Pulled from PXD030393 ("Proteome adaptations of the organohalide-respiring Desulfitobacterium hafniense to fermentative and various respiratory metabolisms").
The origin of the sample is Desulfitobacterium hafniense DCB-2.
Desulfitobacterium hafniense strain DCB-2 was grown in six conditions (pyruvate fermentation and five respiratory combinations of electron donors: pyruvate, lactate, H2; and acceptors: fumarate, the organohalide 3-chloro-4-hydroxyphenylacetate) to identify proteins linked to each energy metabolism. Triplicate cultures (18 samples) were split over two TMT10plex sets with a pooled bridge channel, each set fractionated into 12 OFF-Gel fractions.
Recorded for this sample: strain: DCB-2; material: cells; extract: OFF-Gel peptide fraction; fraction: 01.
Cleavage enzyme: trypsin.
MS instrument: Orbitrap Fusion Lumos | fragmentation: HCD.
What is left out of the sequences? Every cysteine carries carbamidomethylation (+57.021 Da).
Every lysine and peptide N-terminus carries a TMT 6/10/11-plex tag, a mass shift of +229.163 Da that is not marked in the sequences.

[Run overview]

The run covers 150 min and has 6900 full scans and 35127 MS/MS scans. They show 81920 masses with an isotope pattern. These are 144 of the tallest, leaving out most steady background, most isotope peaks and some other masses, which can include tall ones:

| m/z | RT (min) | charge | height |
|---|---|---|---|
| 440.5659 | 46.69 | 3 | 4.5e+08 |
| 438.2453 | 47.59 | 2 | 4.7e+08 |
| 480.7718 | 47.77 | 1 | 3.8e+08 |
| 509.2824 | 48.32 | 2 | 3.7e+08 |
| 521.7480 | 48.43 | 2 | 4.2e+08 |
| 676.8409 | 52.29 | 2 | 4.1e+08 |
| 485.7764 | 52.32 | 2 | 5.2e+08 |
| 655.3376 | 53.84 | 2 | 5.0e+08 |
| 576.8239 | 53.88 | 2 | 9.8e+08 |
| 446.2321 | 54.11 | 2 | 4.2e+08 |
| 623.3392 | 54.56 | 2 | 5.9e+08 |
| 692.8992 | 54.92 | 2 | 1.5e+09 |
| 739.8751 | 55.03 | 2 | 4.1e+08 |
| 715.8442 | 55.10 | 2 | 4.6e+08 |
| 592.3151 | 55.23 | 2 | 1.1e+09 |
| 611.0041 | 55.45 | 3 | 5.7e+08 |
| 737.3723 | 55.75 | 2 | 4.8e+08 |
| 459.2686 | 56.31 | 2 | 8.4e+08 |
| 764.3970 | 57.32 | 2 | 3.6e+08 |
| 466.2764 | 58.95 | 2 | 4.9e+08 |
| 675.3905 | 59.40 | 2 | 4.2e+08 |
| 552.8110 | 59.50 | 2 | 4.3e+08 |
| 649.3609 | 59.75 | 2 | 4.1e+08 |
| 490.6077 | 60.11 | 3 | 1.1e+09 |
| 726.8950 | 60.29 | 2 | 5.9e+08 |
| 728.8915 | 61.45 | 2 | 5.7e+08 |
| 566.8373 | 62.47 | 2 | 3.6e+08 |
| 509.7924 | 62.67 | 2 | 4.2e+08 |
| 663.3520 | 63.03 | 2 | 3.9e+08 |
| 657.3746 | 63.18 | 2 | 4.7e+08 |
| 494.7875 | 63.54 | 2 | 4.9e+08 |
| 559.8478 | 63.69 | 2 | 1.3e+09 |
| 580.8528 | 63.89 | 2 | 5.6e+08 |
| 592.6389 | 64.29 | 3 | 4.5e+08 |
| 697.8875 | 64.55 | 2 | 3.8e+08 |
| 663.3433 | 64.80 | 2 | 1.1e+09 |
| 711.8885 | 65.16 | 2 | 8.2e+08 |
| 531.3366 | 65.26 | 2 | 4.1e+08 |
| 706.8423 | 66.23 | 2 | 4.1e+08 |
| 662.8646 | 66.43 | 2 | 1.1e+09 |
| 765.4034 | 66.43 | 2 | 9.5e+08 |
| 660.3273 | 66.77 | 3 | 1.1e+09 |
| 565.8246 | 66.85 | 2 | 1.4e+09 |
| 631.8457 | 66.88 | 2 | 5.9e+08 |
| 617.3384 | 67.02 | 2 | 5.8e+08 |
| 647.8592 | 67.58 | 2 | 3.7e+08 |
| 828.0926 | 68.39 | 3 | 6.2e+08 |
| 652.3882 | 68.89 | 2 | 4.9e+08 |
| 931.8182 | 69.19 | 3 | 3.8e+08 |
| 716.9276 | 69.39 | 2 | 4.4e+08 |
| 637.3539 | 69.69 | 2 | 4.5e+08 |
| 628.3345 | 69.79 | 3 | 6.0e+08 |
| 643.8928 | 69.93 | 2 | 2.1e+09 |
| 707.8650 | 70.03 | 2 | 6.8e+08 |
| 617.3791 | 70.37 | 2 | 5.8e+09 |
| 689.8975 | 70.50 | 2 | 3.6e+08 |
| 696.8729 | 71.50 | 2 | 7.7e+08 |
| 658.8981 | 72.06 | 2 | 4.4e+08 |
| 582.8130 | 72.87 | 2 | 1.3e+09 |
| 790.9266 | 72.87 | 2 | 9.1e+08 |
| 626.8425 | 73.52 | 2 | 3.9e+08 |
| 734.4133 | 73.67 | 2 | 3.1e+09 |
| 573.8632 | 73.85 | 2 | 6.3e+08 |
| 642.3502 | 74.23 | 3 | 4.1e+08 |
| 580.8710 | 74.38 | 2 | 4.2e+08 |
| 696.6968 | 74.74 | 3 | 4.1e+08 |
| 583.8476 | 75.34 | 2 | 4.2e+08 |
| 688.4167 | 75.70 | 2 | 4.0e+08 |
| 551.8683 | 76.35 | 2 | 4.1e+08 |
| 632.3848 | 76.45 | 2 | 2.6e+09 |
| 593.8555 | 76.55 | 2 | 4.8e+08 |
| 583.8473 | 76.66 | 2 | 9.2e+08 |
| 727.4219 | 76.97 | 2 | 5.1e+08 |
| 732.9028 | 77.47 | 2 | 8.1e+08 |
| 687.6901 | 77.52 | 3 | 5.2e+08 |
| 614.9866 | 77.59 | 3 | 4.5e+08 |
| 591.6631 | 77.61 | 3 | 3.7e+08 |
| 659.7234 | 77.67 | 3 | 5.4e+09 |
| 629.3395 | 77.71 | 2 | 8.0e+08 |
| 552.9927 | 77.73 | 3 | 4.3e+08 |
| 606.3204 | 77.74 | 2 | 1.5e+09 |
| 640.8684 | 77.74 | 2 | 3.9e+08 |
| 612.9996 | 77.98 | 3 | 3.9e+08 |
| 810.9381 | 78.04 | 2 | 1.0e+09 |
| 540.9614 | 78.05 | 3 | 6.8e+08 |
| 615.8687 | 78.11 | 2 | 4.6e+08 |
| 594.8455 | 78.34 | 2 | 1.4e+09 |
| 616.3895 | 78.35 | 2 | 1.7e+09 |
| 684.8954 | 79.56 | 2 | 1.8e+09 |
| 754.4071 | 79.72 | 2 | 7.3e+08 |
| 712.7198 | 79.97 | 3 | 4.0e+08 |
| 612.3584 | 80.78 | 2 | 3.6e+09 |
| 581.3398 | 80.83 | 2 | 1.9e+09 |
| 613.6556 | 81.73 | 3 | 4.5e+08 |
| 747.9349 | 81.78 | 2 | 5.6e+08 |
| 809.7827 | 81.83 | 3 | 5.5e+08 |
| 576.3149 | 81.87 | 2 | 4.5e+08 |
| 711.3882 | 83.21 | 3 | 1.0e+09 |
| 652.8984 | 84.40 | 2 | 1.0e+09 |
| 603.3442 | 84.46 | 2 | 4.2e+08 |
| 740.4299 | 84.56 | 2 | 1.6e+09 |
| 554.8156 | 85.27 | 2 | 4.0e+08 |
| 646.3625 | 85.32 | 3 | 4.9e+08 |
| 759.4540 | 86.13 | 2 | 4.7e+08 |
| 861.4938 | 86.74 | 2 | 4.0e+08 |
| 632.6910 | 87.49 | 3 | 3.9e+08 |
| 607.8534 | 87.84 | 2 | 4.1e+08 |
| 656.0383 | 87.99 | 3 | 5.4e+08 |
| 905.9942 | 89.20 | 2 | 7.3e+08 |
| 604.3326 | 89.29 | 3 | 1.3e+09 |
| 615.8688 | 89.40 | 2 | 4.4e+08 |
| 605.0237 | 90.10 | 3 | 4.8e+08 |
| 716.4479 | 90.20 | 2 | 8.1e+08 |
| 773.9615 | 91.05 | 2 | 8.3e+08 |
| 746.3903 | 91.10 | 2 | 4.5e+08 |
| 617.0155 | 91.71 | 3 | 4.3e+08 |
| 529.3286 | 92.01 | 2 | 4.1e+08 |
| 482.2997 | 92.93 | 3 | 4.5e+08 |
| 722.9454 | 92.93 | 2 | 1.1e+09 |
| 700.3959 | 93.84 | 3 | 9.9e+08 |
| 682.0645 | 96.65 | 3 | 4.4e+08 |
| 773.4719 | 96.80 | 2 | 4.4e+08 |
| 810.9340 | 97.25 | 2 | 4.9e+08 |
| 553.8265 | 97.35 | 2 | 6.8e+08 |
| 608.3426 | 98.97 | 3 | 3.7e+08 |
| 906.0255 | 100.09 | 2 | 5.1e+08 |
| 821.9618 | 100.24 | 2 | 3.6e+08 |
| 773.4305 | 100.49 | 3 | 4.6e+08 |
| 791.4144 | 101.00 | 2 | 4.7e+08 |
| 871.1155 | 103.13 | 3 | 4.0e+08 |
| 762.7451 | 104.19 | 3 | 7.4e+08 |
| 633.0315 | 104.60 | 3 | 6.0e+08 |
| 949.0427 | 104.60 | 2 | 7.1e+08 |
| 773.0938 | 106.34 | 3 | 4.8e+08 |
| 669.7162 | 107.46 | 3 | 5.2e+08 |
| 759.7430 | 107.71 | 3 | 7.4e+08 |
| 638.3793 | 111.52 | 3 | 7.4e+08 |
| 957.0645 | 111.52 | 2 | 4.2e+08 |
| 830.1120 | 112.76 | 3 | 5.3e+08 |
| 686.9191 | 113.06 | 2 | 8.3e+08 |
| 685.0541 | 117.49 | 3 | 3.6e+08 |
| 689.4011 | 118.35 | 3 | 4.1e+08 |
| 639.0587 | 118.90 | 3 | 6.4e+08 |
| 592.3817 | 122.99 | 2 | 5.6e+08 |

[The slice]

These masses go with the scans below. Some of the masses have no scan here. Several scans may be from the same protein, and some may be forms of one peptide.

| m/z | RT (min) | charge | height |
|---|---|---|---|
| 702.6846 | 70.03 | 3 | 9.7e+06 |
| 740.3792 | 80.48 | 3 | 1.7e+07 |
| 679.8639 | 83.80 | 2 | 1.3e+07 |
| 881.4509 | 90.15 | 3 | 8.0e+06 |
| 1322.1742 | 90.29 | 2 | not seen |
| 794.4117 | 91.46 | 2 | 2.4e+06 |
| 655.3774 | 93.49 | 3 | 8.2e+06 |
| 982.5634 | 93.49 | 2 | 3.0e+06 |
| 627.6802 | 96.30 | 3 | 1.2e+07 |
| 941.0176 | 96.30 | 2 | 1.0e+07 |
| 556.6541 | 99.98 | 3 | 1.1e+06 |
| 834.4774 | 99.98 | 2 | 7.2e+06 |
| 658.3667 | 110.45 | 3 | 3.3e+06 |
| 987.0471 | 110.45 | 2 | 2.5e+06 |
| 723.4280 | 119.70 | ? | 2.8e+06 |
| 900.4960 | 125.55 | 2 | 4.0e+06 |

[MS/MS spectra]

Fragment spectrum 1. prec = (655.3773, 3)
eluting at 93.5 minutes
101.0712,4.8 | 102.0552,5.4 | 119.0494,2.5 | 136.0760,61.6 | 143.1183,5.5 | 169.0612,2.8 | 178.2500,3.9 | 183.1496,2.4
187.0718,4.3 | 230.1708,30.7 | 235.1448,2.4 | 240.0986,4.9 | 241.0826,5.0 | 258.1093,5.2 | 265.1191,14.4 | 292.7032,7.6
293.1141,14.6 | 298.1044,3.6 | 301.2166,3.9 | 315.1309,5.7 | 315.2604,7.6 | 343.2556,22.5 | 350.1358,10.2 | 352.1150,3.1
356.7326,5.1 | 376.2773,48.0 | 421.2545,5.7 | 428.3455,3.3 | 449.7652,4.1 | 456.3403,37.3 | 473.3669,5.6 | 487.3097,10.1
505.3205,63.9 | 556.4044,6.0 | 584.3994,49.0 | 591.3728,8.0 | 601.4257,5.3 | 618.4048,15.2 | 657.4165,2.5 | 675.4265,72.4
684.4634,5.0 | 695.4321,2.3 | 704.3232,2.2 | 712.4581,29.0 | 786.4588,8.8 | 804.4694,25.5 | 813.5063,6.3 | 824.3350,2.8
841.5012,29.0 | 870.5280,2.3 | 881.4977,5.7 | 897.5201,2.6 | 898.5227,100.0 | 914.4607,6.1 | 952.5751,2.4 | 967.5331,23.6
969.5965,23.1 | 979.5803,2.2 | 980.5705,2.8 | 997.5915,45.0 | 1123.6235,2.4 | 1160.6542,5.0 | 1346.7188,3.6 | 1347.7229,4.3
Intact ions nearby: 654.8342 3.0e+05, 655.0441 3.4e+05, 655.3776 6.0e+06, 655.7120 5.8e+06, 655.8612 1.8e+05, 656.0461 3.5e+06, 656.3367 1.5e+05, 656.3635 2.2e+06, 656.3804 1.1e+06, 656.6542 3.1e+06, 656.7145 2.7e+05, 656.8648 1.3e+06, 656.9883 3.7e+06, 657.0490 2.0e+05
Proposed peptide: LLQQEGVYEGLEK
How sure: confident
Lower-ranked matches: none
Protein: Glutamate-1-semialdehyde 2,1-aminomutase (hemL, B8G2L6)
What each peak is:
m/z 898.5227: b(6)+
m/z 675.4265: y(4)+
m/z 505.3205: y(2)+
m/z 136.0760: imm Y
m/z 584.3994: b(3)+
m/z 376.2773: y(1)+
m/z 997.5915: b(7)+
m/z 456.3403: b(2)+
m/z 230.1708: whole tag
m/z 712.4581: b(4)+
m/z 841.5012: b(5)+
m/z 804.4694: y(5)+
m/z 967.5331: y(6)+
m/z 969.5965: a(7)+
m/z 343.2556: b(1)+
m/z 618.4048: y(3)+
m/z 293.1141: internal-YE
m/z 265.1191: internal-YE-CO
m/z 350.1358: internal-YEG
m/z 487.3097: y(2)-H2O+
m/z 786.4588: y(5)-H2O+
m/z 315.2604: a(1)+
m/z 813.5063: a(5)+
m/z 556.4044: a(3)+
m/z 315.1309: internal-QEG
m/z 881.4977: b(6)-NH3+
m/z 102.0552: imm E
m/z 258.1093: internal-QE
m/z 684.4634: a(4)+
m/z 1160.6542: b(8)+
m/z 240.0986: internal-QE-H2O
m/z 101.0712: imm Q
m/z 187.0718: internal-EG
m/z 1347.7229: b(10)+ M+1
m/z 1346.7188: b(10)+
m/z 428.3455: a(2)+
m/z 980.5705: b(7)-NH3+
m/z 169.0612: internal-EG-H2O
m/z 657.4165: y(4)-H2O+
m/z 1123.6235: y(8)+
m/z 695.4321: b(4)-NH3+
m/z 870.5280: a(6)+
m/z 979.5803: b(7)-H2O+

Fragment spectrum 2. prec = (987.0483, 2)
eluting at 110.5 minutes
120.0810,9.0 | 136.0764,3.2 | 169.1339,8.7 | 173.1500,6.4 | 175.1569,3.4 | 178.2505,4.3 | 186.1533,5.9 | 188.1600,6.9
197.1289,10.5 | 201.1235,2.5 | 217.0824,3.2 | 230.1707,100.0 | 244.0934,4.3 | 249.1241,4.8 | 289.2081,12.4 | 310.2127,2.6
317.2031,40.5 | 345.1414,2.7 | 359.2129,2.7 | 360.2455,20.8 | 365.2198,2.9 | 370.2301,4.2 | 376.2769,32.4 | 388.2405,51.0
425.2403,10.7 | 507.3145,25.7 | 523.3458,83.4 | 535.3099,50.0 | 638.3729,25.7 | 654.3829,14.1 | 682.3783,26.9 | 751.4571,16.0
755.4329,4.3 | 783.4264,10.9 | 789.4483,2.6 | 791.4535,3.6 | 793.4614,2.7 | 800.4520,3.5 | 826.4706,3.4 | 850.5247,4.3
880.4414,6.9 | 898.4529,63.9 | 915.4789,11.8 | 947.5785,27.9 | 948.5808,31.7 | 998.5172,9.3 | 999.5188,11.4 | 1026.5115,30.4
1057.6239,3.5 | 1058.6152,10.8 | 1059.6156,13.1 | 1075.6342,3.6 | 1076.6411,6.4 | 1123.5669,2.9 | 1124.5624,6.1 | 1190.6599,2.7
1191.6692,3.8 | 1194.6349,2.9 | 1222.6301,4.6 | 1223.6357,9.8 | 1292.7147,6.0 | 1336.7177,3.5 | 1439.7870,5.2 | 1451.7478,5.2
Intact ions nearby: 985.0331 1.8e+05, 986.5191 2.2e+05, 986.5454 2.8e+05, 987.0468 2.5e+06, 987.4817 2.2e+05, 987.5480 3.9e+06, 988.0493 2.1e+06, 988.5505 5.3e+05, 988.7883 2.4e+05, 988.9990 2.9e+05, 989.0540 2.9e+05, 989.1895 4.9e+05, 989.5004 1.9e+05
Proposed peptide: SAFFTDQPVIDFK
How sure: confident
Lower-ranked matches: none
Protein: Glutamate-1-semialdehyde 2,1-aminomutase (hemL, B8G2L6)
What each peak is:
m/z 230.1707: whole tag
m/z 523.3458: y(2)+
m/z 898.4529: b(6)+
m/z 388.2405: b(2)+
m/z 535.3099: b(3)+
m/z 317.2031: b(1)+
m/z 376.2769: y(1)+
m/z 948.5808: y(6)+ M+1
m/z 1026.5115: b(7)+
m/z 947.5785: y(6)+
m/z 682.3783: b(4)+
m/z 507.3145: a(3)+
m/z 638.3729: y(3)+
m/z 360.2455: a(2)+
m/z 751.4571: y(4)+
m/z 654.3829: a(4)+
m/z 1059.6156: y(7)-NH3+ M+1
m/z 289.2081: a(1)+
m/z 999.5188: a(7)+ M+1
m/z 783.4264: b(5)+
m/z 1058.6152: y(7)-NH3+
m/z 425.2403: internal-PVID
m/z 197.1289: internal-PV
m/z 998.5172: a(7)+
m/z 120.0810: imm F
m/z 169.1339: internal-PV-CO
m/z 880.4414: b(6)-H2O+
m/z 249.1241: internal-FT
m/z 1222.6301: b(9)+
m/z 244.0934: internal-DQ
m/z 755.4329: a(5)+
m/z 850.5247: y(5)+
m/z 370.2301: b(2)-H2O+
m/z 1191.6692: y(8)+ M+1
m/z 1075.6342: y(7)+
m/z 1057.6239: y(7)-H2O+
m/z 217.0824: internal-TD
m/z 1194.6349: a(9)+
m/z 1123.5669: b(8)+
m/z 345.1414: internal-TDQ
m/z 1190.6599: y(8)+
m/z 310.2127: internal-PVI

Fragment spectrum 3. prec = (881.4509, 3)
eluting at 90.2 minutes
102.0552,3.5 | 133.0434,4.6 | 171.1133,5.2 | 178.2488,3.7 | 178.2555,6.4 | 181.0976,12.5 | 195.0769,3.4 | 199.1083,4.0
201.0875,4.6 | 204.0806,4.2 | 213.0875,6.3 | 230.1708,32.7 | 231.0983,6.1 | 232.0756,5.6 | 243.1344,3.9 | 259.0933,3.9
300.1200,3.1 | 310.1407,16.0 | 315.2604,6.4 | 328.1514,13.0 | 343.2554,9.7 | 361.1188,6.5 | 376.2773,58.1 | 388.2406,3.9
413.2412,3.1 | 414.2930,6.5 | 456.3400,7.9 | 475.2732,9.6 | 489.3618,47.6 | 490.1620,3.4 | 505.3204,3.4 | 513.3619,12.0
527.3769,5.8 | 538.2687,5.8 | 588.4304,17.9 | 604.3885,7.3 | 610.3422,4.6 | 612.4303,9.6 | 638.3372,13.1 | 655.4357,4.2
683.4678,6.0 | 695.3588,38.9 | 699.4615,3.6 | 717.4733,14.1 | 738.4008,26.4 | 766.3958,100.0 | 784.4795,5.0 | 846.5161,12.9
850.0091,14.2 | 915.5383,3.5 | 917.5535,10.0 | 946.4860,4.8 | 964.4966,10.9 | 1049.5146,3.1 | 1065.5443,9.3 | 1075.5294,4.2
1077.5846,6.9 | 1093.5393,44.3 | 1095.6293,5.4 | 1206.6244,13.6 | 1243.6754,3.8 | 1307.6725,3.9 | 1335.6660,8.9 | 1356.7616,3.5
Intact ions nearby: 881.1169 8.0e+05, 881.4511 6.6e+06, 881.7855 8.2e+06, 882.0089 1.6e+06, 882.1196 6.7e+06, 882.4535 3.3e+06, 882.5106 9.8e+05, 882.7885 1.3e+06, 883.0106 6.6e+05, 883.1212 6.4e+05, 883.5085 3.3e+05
Proposed peptide: GTSYGAPTEIETECAEEVIK
How sure: confident
Lower-ranked matches: none
Protein: Glutamate-1-semialdehyde 2,1-aminomutase (hemL, B8G2L6)
What each peak is:
m/z 766.3958: b(6)+
m/z 376.2773: y(1)+
m/z 489.3618: y(2)+
m/z 1093.5393: b(9)+
m/z 695.3588: b(5)+
m/z 230.1708: whole tag
m/z 738.4008: a(6)+
m/z 588.4304: y(3)+
m/z 310.1407: internal-PTE-H2O
m/z 717.4733: y(4)+
m/z 1206.6244: b(10)+
m/z 638.3372: b(4)+
m/z 328.1514: internal-PTE
m/z 846.5161: y(5)+
m/z 181.0976: internal-PT-H2O
m/z 964.4966: b(8)+
m/z 917.5535: y(6)+
m/z 475.2732: b(3)+
m/z 1065.5443: a(9)+
m/z 1335.6660: b(11)+
m/z 1077.5846: y(7)+
m/z 361.1188: internal-ECA
m/z 213.0875: internal-TE-H2O
m/z 231.0983: internal-TE
m/z 232.0756: internal-CA
m/z 171.1133: internal-PT-CO
m/z 946.4860: b(8)-H2O+
m/z 133.0434: imm C(cam)
m/z 610.3422: a(4)+
m/z 201.0875: internal-AE
m/z 204.0806: internal-CA-CO
m/z 1075.5294: b(9)-H2O+
m/z 199.1083: internal-PT
m/z 1307.6725: y(9)+
m/z 243.1344: internal-EI
m/z 259.0933: internal-EE
m/z 388.2406: b(2)+
m/z 699.4615: y(4)-H2O+
m/z 102.0552: imm E
m/z 490.1620: internal-ECAE
Another precursor seems to contribute: ILAQEM(+15.99)LDVEK (2+, m/z 882.01): b(2)+ 456.3400, y(2)+ 505.3204, b(3)+ 527.3769, y(3)+ 604.3885, b(4)+ 655.4357, b(5)+ 784.4795

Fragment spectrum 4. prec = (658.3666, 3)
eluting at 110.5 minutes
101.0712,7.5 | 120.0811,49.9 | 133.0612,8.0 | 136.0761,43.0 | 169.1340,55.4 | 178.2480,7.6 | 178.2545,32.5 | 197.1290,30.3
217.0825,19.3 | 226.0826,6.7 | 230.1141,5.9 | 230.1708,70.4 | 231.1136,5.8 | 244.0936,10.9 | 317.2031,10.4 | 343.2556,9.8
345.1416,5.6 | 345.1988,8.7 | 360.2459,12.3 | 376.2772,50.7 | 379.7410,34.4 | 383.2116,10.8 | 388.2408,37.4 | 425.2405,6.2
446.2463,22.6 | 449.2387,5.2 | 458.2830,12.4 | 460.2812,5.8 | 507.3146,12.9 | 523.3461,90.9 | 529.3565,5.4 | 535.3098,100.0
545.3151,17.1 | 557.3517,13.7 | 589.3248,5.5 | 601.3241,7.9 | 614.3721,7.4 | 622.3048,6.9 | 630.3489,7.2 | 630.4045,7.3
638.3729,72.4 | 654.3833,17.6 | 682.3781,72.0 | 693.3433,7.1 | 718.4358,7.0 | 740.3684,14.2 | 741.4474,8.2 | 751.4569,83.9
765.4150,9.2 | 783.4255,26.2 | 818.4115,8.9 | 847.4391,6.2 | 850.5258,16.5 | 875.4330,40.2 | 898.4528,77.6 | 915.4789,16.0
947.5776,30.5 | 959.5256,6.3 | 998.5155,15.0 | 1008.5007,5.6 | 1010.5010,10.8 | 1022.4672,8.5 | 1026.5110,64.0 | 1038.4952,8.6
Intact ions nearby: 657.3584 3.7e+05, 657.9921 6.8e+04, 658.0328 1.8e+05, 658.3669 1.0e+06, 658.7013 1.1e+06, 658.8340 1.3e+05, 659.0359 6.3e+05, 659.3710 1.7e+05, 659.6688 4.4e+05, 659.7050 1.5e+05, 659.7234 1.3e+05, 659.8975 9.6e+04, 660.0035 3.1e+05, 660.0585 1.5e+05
The same neutral mass as scan 2, in a different charge state and at about the same time. The peaks in common include scan 2's b(6)+, b(7)+, y(1)+, y(2)+, y(3)+, y(4)+, y(5)+ and y(6)+.
Proposed peptide: SAFFTDQPVIDFK
How sure: confident
Lower-ranked matches: none
Protein: Glutamate-1-semialdehyde 2,1-aminomutase (hemL, B8G2L6)
What each peak is:
m/z 535.3098: b(3)+
m/z 523.3461: y(2)+
m/z 751.4569: y(4)+
m/z 898.4528: b(6)+
m/z 638.3729: y(3)+
m/z 682.3781: b(4)+
m/z 230.1708: whole tag
m/z 1026.5110: b(7)+
m/z 169.1340: internal-PV-CO
m/z 376.2772: y(1)+
m/z 120.0811: imm F
m/z 388.2408: b(2)+
m/z 947.5776: y(6)+
m/z 197.1290: internal-PV
m/z 783.4255: b(5)+
m/z 217.0825: internal-TD
m/z 654.3833: a(4)+
m/z 850.5258: y(5)+
m/z 998.5155: a(7)+
m/z 507.3146: a(3)+
m/z 360.2459: a(2)+
m/z 244.0936: internal-DQ
m/z 317.2031: b(1)+
m/z 765.4150: b(5)-H2O+
m/z 101.0712: imm Q
m/z 425.2405: internal-PVID
m/z 345.1416: internal-TDQ
m/z 1008.5007: b(7)-H2O+

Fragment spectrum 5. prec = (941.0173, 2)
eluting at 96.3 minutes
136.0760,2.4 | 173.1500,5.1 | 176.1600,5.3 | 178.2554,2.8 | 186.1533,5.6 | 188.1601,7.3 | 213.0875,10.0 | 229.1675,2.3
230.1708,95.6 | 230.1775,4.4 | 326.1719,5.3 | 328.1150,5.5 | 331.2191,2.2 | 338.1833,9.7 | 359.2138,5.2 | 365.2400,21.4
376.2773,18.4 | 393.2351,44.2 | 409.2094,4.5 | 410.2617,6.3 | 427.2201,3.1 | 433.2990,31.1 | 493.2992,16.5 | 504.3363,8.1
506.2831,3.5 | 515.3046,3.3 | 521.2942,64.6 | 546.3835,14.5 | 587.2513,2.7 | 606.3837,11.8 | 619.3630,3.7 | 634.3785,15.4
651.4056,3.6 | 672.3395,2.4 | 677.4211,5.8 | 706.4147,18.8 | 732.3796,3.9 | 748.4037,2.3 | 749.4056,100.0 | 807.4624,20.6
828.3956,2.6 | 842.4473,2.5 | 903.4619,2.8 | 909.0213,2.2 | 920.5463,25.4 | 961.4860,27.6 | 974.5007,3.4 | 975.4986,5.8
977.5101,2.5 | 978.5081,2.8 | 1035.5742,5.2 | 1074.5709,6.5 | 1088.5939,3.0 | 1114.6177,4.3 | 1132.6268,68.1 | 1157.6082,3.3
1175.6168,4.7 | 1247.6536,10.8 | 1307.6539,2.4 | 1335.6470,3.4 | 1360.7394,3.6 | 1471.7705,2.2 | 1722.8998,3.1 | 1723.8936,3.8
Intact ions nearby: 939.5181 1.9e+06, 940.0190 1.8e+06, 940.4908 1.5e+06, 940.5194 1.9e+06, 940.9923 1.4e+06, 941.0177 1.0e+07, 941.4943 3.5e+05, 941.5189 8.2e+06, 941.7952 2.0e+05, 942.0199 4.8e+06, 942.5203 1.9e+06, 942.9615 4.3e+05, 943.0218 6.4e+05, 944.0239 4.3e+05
Proposed peptide: YQIDPDLTCLGK
How sure: confident
Lower-ranked matches: none
Protein: Glutamate-1-semialdehyde 2,1-aminomutase (hemL, B8G2L6)
What each peak is:
m/z 749.4056: b(4)+
m/z 230.1708: whole tag
m/z 1132.6268: y(8)+
m/z 521.2942: b(2)+
m/z 393.2351: b(1)+
m/z 433.2990: y(2)+
m/z 961.4860: b(6)+
m/z 920.5463: y(6)+
m/z 365.2400: a(1)+
m/z 807.4624: y(5)+
m/z 706.4147: y(4)+
m/z 376.2773: y(1)+
m/z 493.2992: a(2)+
m/z 634.3785: b(3)+
m/z 546.3835: y(3)+
m/z 606.3837: a(3)+
m/z 1247.6536: y(9)+
m/z 213.0875: internal-DP
m/z 1074.5709: b(7)+
m/z 328.1150: internal-DPD
m/z 326.1719: internal-IDP
m/z 1035.5742: y(7)+
m/z 1175.6168: b(8)+
m/z 1114.6177: y(8)-H2O+
m/z 732.3796: b(4)-NH3+
m/z 1360.7394: y(10)+
m/z 1335.6470: b(9)+
m/z 1157.6082: b(8)-H2O+
m/z 427.2201: internal-PDLT
m/z 587.2513: internal-PDLTC
m/z 136.0760: imm Y
m/z 1307.6539: a(9)+
m/z 1471.7705: y(11)-NH3+

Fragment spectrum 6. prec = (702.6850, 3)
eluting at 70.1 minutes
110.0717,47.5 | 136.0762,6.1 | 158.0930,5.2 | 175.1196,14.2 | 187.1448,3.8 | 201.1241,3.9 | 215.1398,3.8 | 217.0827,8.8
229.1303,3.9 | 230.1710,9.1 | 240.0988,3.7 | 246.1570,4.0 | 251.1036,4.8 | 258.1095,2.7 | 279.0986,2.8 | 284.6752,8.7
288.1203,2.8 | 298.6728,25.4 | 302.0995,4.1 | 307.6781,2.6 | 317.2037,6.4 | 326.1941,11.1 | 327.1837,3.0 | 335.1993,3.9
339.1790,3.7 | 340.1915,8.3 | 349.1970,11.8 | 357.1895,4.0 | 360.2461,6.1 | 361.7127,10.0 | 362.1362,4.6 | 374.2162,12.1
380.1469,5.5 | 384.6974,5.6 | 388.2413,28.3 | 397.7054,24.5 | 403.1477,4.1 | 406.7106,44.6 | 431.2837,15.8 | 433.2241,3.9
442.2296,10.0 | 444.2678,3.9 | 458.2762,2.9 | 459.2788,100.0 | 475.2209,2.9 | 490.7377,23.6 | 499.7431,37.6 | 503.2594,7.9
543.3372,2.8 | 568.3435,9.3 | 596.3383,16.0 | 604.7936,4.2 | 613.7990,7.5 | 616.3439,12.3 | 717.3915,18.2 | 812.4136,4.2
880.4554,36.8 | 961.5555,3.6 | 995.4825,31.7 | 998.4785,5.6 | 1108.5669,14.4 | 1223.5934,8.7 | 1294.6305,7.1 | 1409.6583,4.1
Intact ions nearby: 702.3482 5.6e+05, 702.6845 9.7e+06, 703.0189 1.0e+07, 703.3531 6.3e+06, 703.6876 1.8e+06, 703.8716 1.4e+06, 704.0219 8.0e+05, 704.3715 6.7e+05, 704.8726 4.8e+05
Proposed peptide: SAAHTDADIDYTLEQAR
How sure: confident
Lower-ranked matches: none
Protein: Glutamate-1-semialdehyde 2,1-aminomutase (hemL, B8G2L6)
What each peak is:
m/z 459.2788: b(3)+
m/z 110.0717: imm H
m/z 406.7106: b(6)++
m/z 499.7431: b(8)++
m/z 880.4554: y(7)+
m/z 995.4825: y(8)+
m/z 388.2413: b(2)+
m/z 298.6728: b(4)++
m/z 397.7054: b(6)-H2O++
m/z 490.7377: b(8)-H2O++
m/z 717.3915: y(6)+
m/z 596.3383: b(4)+
m/z 431.2837: a(3)+
m/z 1108.5669: y(9)+
m/z 175.1196: y(1)+
m/z 616.3439: y(5)+
m/z 374.2162: y(3)+
m/z 349.1970: b(5)++
m/z 442.2296: b(7)++
m/z 568.3435: a(4)+
m/z 230.1710: whole tag
m/z 217.0827: internal-TD
m/z 1223.5934: y(10)+
m/z 340.1915: b(5)-H2O++
m/z 503.2594: y(4)+
m/z 613.7990: b(10)++
m/z 1294.6305: y(11)+
m/z 317.2037: b(1)+
m/z 360.2461: a(2)+
m/z 136.0762: imm Y
m/z 998.4785: b(8)+
m/z 380.1469: internal-DYT
m/z 158.0930: y(1)-NH3+
m/z 251.1036: internal-DY-CO
m/z 362.1362: internal-DYT-H2O
m/z 812.4136: b(6)+
m/z 604.7936: b(10)-H2O++
m/z 302.0995: internal-DAD
m/z 1409.6583: y(12)+
m/z 403.1477: internal-TDAD
m/z 246.1570: y(2)+
m/z 357.1895: y(3)-NH3+
m/z 433.2241: b(7)-H2O++
m/z 229.1303: y(2)-NH3+
m/z 215.1398: internal-TL
m/z 187.1448: internal-TL-CO
m/z 240.0988: internal-EQ-H2O
m/z 288.1203: internal-TDA
m/z 279.0986: internal-DY
m/z 258.1095: internal-EQ

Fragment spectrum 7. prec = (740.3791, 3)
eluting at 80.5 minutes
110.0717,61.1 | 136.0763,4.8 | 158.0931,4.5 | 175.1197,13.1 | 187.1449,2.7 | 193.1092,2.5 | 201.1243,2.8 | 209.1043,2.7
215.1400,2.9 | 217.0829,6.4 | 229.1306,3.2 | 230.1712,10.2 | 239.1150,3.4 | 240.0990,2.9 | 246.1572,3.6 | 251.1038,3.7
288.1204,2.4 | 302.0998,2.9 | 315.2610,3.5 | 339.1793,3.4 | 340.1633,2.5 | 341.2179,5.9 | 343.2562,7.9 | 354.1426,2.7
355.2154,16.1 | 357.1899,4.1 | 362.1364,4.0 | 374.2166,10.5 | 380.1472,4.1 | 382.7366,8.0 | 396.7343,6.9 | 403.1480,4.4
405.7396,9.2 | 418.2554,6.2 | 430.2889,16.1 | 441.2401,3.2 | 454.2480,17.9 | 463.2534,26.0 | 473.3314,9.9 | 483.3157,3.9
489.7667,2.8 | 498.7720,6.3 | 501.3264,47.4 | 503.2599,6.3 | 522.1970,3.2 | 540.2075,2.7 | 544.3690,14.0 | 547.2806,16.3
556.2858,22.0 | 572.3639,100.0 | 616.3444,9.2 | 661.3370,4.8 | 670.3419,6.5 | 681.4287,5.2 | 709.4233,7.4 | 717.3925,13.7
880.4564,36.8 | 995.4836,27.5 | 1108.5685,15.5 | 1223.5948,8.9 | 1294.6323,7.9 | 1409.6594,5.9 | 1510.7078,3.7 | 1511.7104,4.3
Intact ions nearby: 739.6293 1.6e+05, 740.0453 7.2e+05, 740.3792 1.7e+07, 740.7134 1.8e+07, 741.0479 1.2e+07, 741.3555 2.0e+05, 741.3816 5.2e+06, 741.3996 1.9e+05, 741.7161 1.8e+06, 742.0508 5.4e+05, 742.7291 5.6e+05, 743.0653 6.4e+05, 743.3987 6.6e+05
Compared with scan 6, this peptide measures about 113.08 Da heavier. Recurring here: that scan's y(5)+, y(6)+, y(7)+, y(8)+, y(9)+, y(10)+, y(11)+ and y(12)+. Moved by the same mass, divided by the ion's charge: scan 6's b(1)+ to 430.2889 (b(2)+ here), b(2)+ to 501.3264 (b(3)+ here), b(3)+ to 572.3639 (b(4)+ here), b(4)+ to 709.4233 (b(5)+ here), b(4)++ to 355.2154 (b(5)++ here).
Proposed peptide: LSAAHTDADIDYTLEQAR
How sure: confident
Lower-ranked matches: none
Protein: Glutamate-1-semialdehyde 2,1-aminomutase (hemL, B8G2L6)
What each peak is:
m/z 572.3639: b(4)+
m/z 110.0717: imm H
m/z 501.3264: b(3)+
m/z 880.4564: y(7)+
m/z 995.4836: y(8)+
m/z 463.2534: b(7)++
m/z 556.2858: b(9)++
m/z 454.2480: b(7)-H2O++
m/z 547.2806: b(9)-H2O++
m/z 430.2889: b(2)+
m/z 355.2154: b(5)++
m/z 1108.5685: y(9)+
m/z 544.3690: a(4)+
m/z 717.3925: y(6)+
m/z 175.1197: y(1)+
m/z 374.2166: y(3)+
m/z 230.1712: whole tag
m/z 473.3314: a(3)+
m/z 405.7396: b(6)++
m/z 616.3444: y(5)+
m/z 1223.5948: y(10)+
m/z 1294.6323: y(11)+
m/z 343.2562: b(1)+
m/z 709.4233: b(5)+
m/z 396.7343: b(6)-H2O++
m/z 670.3419: b(11)++
m/z 217.0829: internal-TD
m/z 503.2599: y(4)+
m/z 498.7720: b(8)++
m/z 1409.6594: y(12)+
m/z 681.4287: a(5)+
m/z 136.0763: imm Y
m/z 661.3370: b(11)-H2O++
m/z 158.0931: y(1)-NH3+
m/z 403.1480: internal-TDAD
m/z 1511.7104: y(13)+ M+1
m/z 380.1472: internal-DYT
m/z 357.1899: y(3)-NH3+
m/z 362.1364: internal-DYT-H2O
m/z 483.3157: b(3)-H2O+
m/z 1510.7078: y(13)+
m/z 246.1572: y(2)+
m/z 315.2610: a(1)+
m/z 239.1150: internal-HT
m/z 229.1306: y(2)-NH3+
m/z 302.0998: internal-DAD
m/z 215.1400: internal-TL
m/z 489.7667: b(8)-H2O++
m/z 354.1426: internal-HTD
m/z 209.1043: internal-AH
m/z 187.1449: internal-TL-CO
m/z 288.1204: internal-TDA

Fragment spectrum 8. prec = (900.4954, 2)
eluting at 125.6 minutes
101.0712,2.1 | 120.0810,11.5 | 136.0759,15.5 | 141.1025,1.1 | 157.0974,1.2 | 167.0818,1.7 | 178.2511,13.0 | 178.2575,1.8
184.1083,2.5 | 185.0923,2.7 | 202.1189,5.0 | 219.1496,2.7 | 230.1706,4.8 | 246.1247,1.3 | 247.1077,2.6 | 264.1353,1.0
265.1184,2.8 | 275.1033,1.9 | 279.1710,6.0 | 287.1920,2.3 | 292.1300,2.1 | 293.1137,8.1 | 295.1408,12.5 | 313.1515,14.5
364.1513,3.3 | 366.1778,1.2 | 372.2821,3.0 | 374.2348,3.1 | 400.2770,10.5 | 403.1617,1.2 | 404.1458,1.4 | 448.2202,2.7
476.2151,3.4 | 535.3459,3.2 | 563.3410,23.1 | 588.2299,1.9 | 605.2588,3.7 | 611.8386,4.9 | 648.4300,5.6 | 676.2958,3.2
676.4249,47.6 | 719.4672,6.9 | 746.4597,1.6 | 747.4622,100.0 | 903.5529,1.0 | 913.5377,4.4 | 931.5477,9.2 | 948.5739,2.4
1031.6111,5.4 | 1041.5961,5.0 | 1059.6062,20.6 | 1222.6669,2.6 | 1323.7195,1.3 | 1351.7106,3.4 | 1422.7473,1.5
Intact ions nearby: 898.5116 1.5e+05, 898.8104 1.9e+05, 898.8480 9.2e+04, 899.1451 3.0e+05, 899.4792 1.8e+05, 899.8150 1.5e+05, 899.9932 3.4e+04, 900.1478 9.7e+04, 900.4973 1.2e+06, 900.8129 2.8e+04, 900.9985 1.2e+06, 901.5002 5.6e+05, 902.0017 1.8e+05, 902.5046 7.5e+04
Proposed peptide: GIYLAPSQYEAVFL
How sure: confident
Lower-ranked matches: none
Protein: Glutamate-1-semialdehyde 2,1-aminomutase (hemL, B8G2L6)
What each peak is:
m/z 747.4622: b(5)+
m/z 676.4249: b(4)+
m/z 563.3410: b(3)+
m/z 1059.6062: b(8)+
m/z 136.0759: imm Y
m/z 313.1515: internal-PSQ
m/z 295.1408: internal-PSQ-H2O
m/z 120.0810: imm F
m/z 400.2770: b(2)+
m/z 931.5477: b(7)+
m/z 293.1137: internal-YE
m/z 719.4672: a(5)+
m/z 279.1710: y(2)+
m/z 648.4300: a(4)+
m/z 1031.6111: a(8)+
m/z 1041.5961: b(8)-H2O+
m/z 230.1706: whole tag
m/z 913.5377: b(7)-H2O+
m/z 605.2588: internal-PSQYE
m/z 476.2151: internal-PSQY
m/z 1351.7106: b(10)+
m/z 364.1513: internal-YEA
m/z 535.3459: a(3)+
m/z 676.2958: internal-PSQYEA
m/z 372.2821: a(2)+
m/z 265.1184: internal-YE-CO
m/z 185.0923: internal-PS
m/z 1222.6669: b(9)+
m/z 287.1920: b(1)+
m/z 101.0712: imm Q
m/z 292.1300: internal-QY
m/z 275.1033: internal-YE-H2O
m/z 167.0818: internal-PS-H2O
m/z 1422.7473: b(11)+
m/z 1323.7195: a(10)+
m/z 157.0974: internal-PS-CO
m/z 264.1353: internal-QY-CO
m/z 903.5529: a(7)+

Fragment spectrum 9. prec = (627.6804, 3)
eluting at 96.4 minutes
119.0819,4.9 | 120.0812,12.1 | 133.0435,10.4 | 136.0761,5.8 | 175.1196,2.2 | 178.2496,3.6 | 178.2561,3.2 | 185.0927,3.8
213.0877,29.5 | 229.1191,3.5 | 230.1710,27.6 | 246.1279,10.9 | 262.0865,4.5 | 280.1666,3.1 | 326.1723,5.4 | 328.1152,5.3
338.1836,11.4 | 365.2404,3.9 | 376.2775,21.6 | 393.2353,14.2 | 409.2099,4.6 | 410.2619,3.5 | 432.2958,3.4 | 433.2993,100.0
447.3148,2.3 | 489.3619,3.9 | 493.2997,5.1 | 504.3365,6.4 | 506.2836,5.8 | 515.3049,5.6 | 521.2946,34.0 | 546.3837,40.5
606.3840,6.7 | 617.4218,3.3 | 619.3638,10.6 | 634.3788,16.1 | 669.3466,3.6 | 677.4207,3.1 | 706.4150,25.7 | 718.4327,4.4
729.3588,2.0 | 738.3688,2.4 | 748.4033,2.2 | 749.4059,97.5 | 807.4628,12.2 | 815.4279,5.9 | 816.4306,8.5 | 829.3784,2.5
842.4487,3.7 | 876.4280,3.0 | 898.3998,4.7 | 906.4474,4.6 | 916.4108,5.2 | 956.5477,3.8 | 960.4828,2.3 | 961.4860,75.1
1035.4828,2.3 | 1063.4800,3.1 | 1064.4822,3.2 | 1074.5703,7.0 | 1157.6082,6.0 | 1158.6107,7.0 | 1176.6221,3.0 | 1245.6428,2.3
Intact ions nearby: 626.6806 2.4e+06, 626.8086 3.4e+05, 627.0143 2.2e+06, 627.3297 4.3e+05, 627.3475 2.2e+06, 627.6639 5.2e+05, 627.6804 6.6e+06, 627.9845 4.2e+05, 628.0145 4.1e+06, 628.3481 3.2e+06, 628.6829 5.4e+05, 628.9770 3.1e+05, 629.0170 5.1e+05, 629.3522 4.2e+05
Same neutral mass as scan 5, at another charge and at about the same time. Recurring here: scan 5's b(4)+, b(6)+, b(7)+, y(1)+, y(2)+, y(3)+, y(4)+ and y(5)+.
Proposed peptide: YQIDPDLTCLGK
How sure: confident
Lower-ranked matches: none
Protein: Glutamate-1-semialdehyde 2,1-aminomutase (hemL, B8G2L6)
What each peak is:
m/z 433.2993: y(2)+
m/z 749.4059: b(4)+
m/z 961.4860: b(6)+
m/z 546.3837: y(3)+
m/z 521.2946: b(2)+
m/z 213.0877: internal-DP
m/z 230.1710: whole tag
m/z 706.4150: y(4)+
m/z 376.2775: y(1)+
m/z 634.3788: b(3)+
m/z 393.2353: b(1)+
m/z 807.4628: y(5)+
m/z 133.0435: imm C(cam)
m/z 1158.6107: b(8)-H2O+ M+1
m/z 1074.5703: b(7)+
m/z 606.3840: a(3)+
m/z 1157.6082: b(8)-H2O+
m/z 136.0761: imm Y
m/z 326.1723: internal-IDP
m/z 328.1152: internal-DPD
m/z 493.2997: a(2)+
m/z 262.0865: internal-TC
m/z 365.2404: a(1)+
m/z 185.0927: internal-DP-CO
m/z 229.1191: internal-ID

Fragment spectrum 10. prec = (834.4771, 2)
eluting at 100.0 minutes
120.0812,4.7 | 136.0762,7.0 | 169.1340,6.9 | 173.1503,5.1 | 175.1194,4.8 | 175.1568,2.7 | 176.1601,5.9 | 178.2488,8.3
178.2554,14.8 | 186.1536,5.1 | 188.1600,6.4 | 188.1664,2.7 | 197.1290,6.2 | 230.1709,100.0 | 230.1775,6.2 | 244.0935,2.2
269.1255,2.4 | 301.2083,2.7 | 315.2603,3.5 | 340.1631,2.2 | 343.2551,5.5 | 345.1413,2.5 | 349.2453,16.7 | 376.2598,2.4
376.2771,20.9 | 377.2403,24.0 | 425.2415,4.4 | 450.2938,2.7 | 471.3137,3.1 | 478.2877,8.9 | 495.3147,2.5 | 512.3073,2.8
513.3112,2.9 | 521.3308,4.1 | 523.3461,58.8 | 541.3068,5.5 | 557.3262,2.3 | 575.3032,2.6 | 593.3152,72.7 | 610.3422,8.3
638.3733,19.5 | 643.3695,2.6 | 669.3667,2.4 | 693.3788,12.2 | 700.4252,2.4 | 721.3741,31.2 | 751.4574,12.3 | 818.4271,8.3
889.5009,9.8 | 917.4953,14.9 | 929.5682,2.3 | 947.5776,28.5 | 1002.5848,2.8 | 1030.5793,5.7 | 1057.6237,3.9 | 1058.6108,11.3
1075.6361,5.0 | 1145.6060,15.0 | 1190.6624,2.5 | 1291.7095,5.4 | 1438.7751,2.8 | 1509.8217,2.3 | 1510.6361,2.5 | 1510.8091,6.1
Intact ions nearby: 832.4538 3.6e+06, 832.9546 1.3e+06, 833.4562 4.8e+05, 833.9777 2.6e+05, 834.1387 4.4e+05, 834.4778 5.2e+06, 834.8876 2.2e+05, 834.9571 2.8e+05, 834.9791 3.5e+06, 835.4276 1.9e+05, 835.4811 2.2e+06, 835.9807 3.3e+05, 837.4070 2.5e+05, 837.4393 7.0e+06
Relative to scan 4, this peptide measures about 305.14 Da lighter. Recurring here: scan 4's y(1)+, y(2)+, y(3)+, y(4)+ and y(6)+. Shifted by that mass: that scan's b(4)+ to 377.2403 (b(1)+ here), b(5)+ to 478.2877 (b(2)+ here), b(6)+ to 593.3152 (b(3)+ here), b(7)+ to 721.3741 (b(4)+ here).
Proposed peptide: FTDQPVIDFK
How sure: confident
Lower-ranked matches: none
Protein: Glutamate-1-semialdehyde 2,1-aminomutase (hemL, B8G2L6)
What each peak is:
m/z 230.1709: whole tag
m/z 593.3152: b(3)+
m/z 523.3461: y(2)+
m/z 721.3741: b(4)+
m/z 947.5776: y(6)+
m/z 377.2403: b(1)+
m/z 376.2771: y(1)+
m/z 638.3733: y(3)+
m/z 349.2453: a(1)+
m/z 1145.6060: b(8)+
m/z 917.4953: b(6)+
m/z 751.4574: y(4)+
m/z 693.3788: a(4)+
m/z 1058.6108: y(7)-NH3+
m/z 889.5009: a(6)+
m/z 478.2877: b(2)+
m/z 818.4271: b(5)+
m/z 169.1340: internal-PV-CO
m/z 197.1290: internal-PV
m/z 1030.5793: b(7)+
m/z 1291.7095: y(9)+
m/z 1075.6361: y(7)+
m/z 120.0812: imm F
m/z 425.2415: internal-PVID
m/z 1057.6237: y(7)-H2O+
m/z 1002.5848: a(7)+
m/z 450.2938: a(2)+
m/z 575.3032: b(3)-H2O+
m/z 345.1413: internal-TDQ
m/z 1190.6624: y(8)+
m/z 929.5682: y(6)-H2O+
m/z 244.0935: internal-DQ

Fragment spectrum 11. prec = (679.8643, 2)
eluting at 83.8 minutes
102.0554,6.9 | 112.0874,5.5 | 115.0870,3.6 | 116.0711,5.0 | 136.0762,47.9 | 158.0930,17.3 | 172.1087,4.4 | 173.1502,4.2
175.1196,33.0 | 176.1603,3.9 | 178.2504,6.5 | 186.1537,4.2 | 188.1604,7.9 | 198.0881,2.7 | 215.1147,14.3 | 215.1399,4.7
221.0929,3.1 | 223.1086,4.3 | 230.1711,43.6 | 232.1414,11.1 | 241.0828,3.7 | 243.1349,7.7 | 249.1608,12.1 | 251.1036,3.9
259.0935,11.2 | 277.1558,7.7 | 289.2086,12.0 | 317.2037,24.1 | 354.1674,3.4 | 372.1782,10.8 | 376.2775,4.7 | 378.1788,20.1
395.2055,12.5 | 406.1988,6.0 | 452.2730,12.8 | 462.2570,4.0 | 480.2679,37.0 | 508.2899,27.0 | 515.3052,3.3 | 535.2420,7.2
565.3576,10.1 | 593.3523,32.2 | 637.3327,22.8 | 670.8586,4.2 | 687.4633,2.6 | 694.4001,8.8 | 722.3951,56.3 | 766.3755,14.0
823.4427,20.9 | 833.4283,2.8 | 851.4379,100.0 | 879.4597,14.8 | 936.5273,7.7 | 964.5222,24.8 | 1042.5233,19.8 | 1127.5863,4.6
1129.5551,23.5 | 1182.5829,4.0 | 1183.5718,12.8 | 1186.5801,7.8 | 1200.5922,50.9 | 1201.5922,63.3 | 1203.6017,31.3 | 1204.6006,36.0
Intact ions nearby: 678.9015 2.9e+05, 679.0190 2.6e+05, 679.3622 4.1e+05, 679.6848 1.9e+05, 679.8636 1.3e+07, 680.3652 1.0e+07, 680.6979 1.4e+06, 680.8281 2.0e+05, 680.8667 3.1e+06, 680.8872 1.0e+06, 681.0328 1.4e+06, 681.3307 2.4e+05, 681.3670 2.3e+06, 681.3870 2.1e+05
Proposed peptide: SYIEEIYGR
How sure: confident
Lower-ranked matches: none
Protein: Enolase 2 (eno2, Q24MW5)
What each peak is:
m/z 851.4379: b(5)+
m/z 722.3951: b(4)+
m/z 136.0762: imm Y
m/z 230.1711: whole tag
m/z 480.2679: b(2)+
m/z 175.1196: y(1)+
m/z 593.3523: b(3)+
m/z 508.2899: y(4)+
m/z 964.5222: b(6)+
m/z 317.2037: b(1)+
m/z 637.3327: y(5)+
m/z 823.4427: a(5)+
m/z 378.1788: y(3)-NH3+
m/z 1042.5233: y(8)+
m/z 158.0930: y(1)-NH3+
m/z 879.4597: y(7)+
m/z 215.1147: y(2)-NH3+
m/z 766.3755: y(6)+
m/z 452.2730: a(2)+
m/z 395.2055: y(3)+
m/z 249.1608: internal-YI-CO
m/z 289.2086: a(1)+
m/z 259.0935: internal-EE
m/z 232.1414: y(2)+
m/z 372.1782: internal-IEE
m/z 565.3576: a(3)+
m/z 694.4001: a(4)+
m/z 936.5273: a(6)+
m/z 243.1349: internal-IE
m/z 277.1558: internal-YI
m/z 535.2420: internal-YIEE
m/z 102.0554: imm E
m/z 406.1988: internal-YIE
m/z 112.0874: imm R-NH3
m/z 215.1399: internal-IE-CO
m/z 1127.5863: b(7)+
m/z 670.8586: p-H2O++
m/z 462.2570: b(2)-H2O+
m/z 241.0828: internal-EE-H2O
m/z 354.1674: internal-IEE-H2O
m/z 221.0929: internal-YG
m/z 833.4283: b(5)-H2O+

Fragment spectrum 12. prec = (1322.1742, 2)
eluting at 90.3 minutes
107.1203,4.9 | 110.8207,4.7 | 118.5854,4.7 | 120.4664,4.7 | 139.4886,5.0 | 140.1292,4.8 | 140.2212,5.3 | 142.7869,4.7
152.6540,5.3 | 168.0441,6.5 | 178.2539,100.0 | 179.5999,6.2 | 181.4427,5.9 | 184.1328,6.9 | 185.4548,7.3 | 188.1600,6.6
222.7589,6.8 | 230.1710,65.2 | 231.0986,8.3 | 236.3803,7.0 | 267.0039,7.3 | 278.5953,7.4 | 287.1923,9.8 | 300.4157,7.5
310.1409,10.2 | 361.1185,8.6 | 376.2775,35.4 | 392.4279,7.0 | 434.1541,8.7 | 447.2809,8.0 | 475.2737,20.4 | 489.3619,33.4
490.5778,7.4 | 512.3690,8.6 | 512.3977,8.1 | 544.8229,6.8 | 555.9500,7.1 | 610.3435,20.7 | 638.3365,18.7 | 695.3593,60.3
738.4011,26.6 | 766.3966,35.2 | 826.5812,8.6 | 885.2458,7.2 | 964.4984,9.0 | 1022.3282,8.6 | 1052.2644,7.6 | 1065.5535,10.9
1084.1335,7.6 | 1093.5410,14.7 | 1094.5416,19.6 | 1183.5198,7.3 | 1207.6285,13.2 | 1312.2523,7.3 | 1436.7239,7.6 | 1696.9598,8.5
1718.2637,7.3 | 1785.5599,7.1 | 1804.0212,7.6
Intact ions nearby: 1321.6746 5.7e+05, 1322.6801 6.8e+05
Proposed peptide: GTSYGAPTEIETECAEEVIK selected as M+1
How sure: confident
Lower-ranked matches: none
Protein: Glutamate-1-semialdehyde 2,1-aminomutase (hemL, B8G2L6)
What each peak is:
m/z 230.1710: whole tag
m/z 695.3593: b(5)+
m/z 376.2775: y(1)+
m/z 766.3966: b(6)+
m/z 489.3619: y(2)+
m/z 738.4011: a(6)+
m/z 610.3435: a(4)+
m/z 475.2737: b(3)+
m/z 1094.5416: b(9)+ M+1
m/z 638.3365: b(4)+
m/z 1093.5410: b(9)+
m/z 1065.5535: a(9)+
m/z 287.1923: b(1)+
m/z 964.4984: b(8)+
m/z 361.1185: internal-ECA
m/z 447.2809: a(3)+
m/z 1436.7239: b(12)+

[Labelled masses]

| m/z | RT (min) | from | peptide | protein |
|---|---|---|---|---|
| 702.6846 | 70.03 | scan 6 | SAAHTDADIDYTLEQAR | hemL |
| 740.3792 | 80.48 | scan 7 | LSAAHTDADIDYTLEQAR | hemL |
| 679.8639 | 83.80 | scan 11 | SYIEEIYGR | eno2 |
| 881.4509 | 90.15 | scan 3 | GTSYGAPTEIETECAEEVIK | hemL |
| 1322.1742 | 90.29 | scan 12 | GTSYGAPTEIETECAEEVIK selected as M+1 | hemL |
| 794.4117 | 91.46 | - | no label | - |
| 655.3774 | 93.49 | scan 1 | LLQQEGVYEGLEK | hemL |
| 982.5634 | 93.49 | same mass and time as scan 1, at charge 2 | LLQQEGVYEGLEK | hemL |
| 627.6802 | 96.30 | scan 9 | YQIDPDLTCLGK | hemL |
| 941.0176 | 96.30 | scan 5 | YQIDPDLTCLGK | hemL |
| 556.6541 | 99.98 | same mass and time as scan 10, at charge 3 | FTDQPVIDFK | hemL |
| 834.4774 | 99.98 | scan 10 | FTDQPVIDFK | hemL |
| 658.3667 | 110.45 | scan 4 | SAFFTDQPVIDFK | hemL |
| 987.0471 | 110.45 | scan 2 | SAFFTDQPVIDFK | hemL |
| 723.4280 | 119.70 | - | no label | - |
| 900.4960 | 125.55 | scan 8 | GIYLAPSQYEAVFL | hemL |

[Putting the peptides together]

- Scans 1, 2, 3, 4, 5, 6, 7, 8, 9, 10 and 12: 8 peptides of Glutamate-1-semialdehyde 2,1-aminomutase (hemL, B8G2L6). These scans cover residues 86-105, 258-269, 318-330, 360-372 and 393-423 of its 430 residues.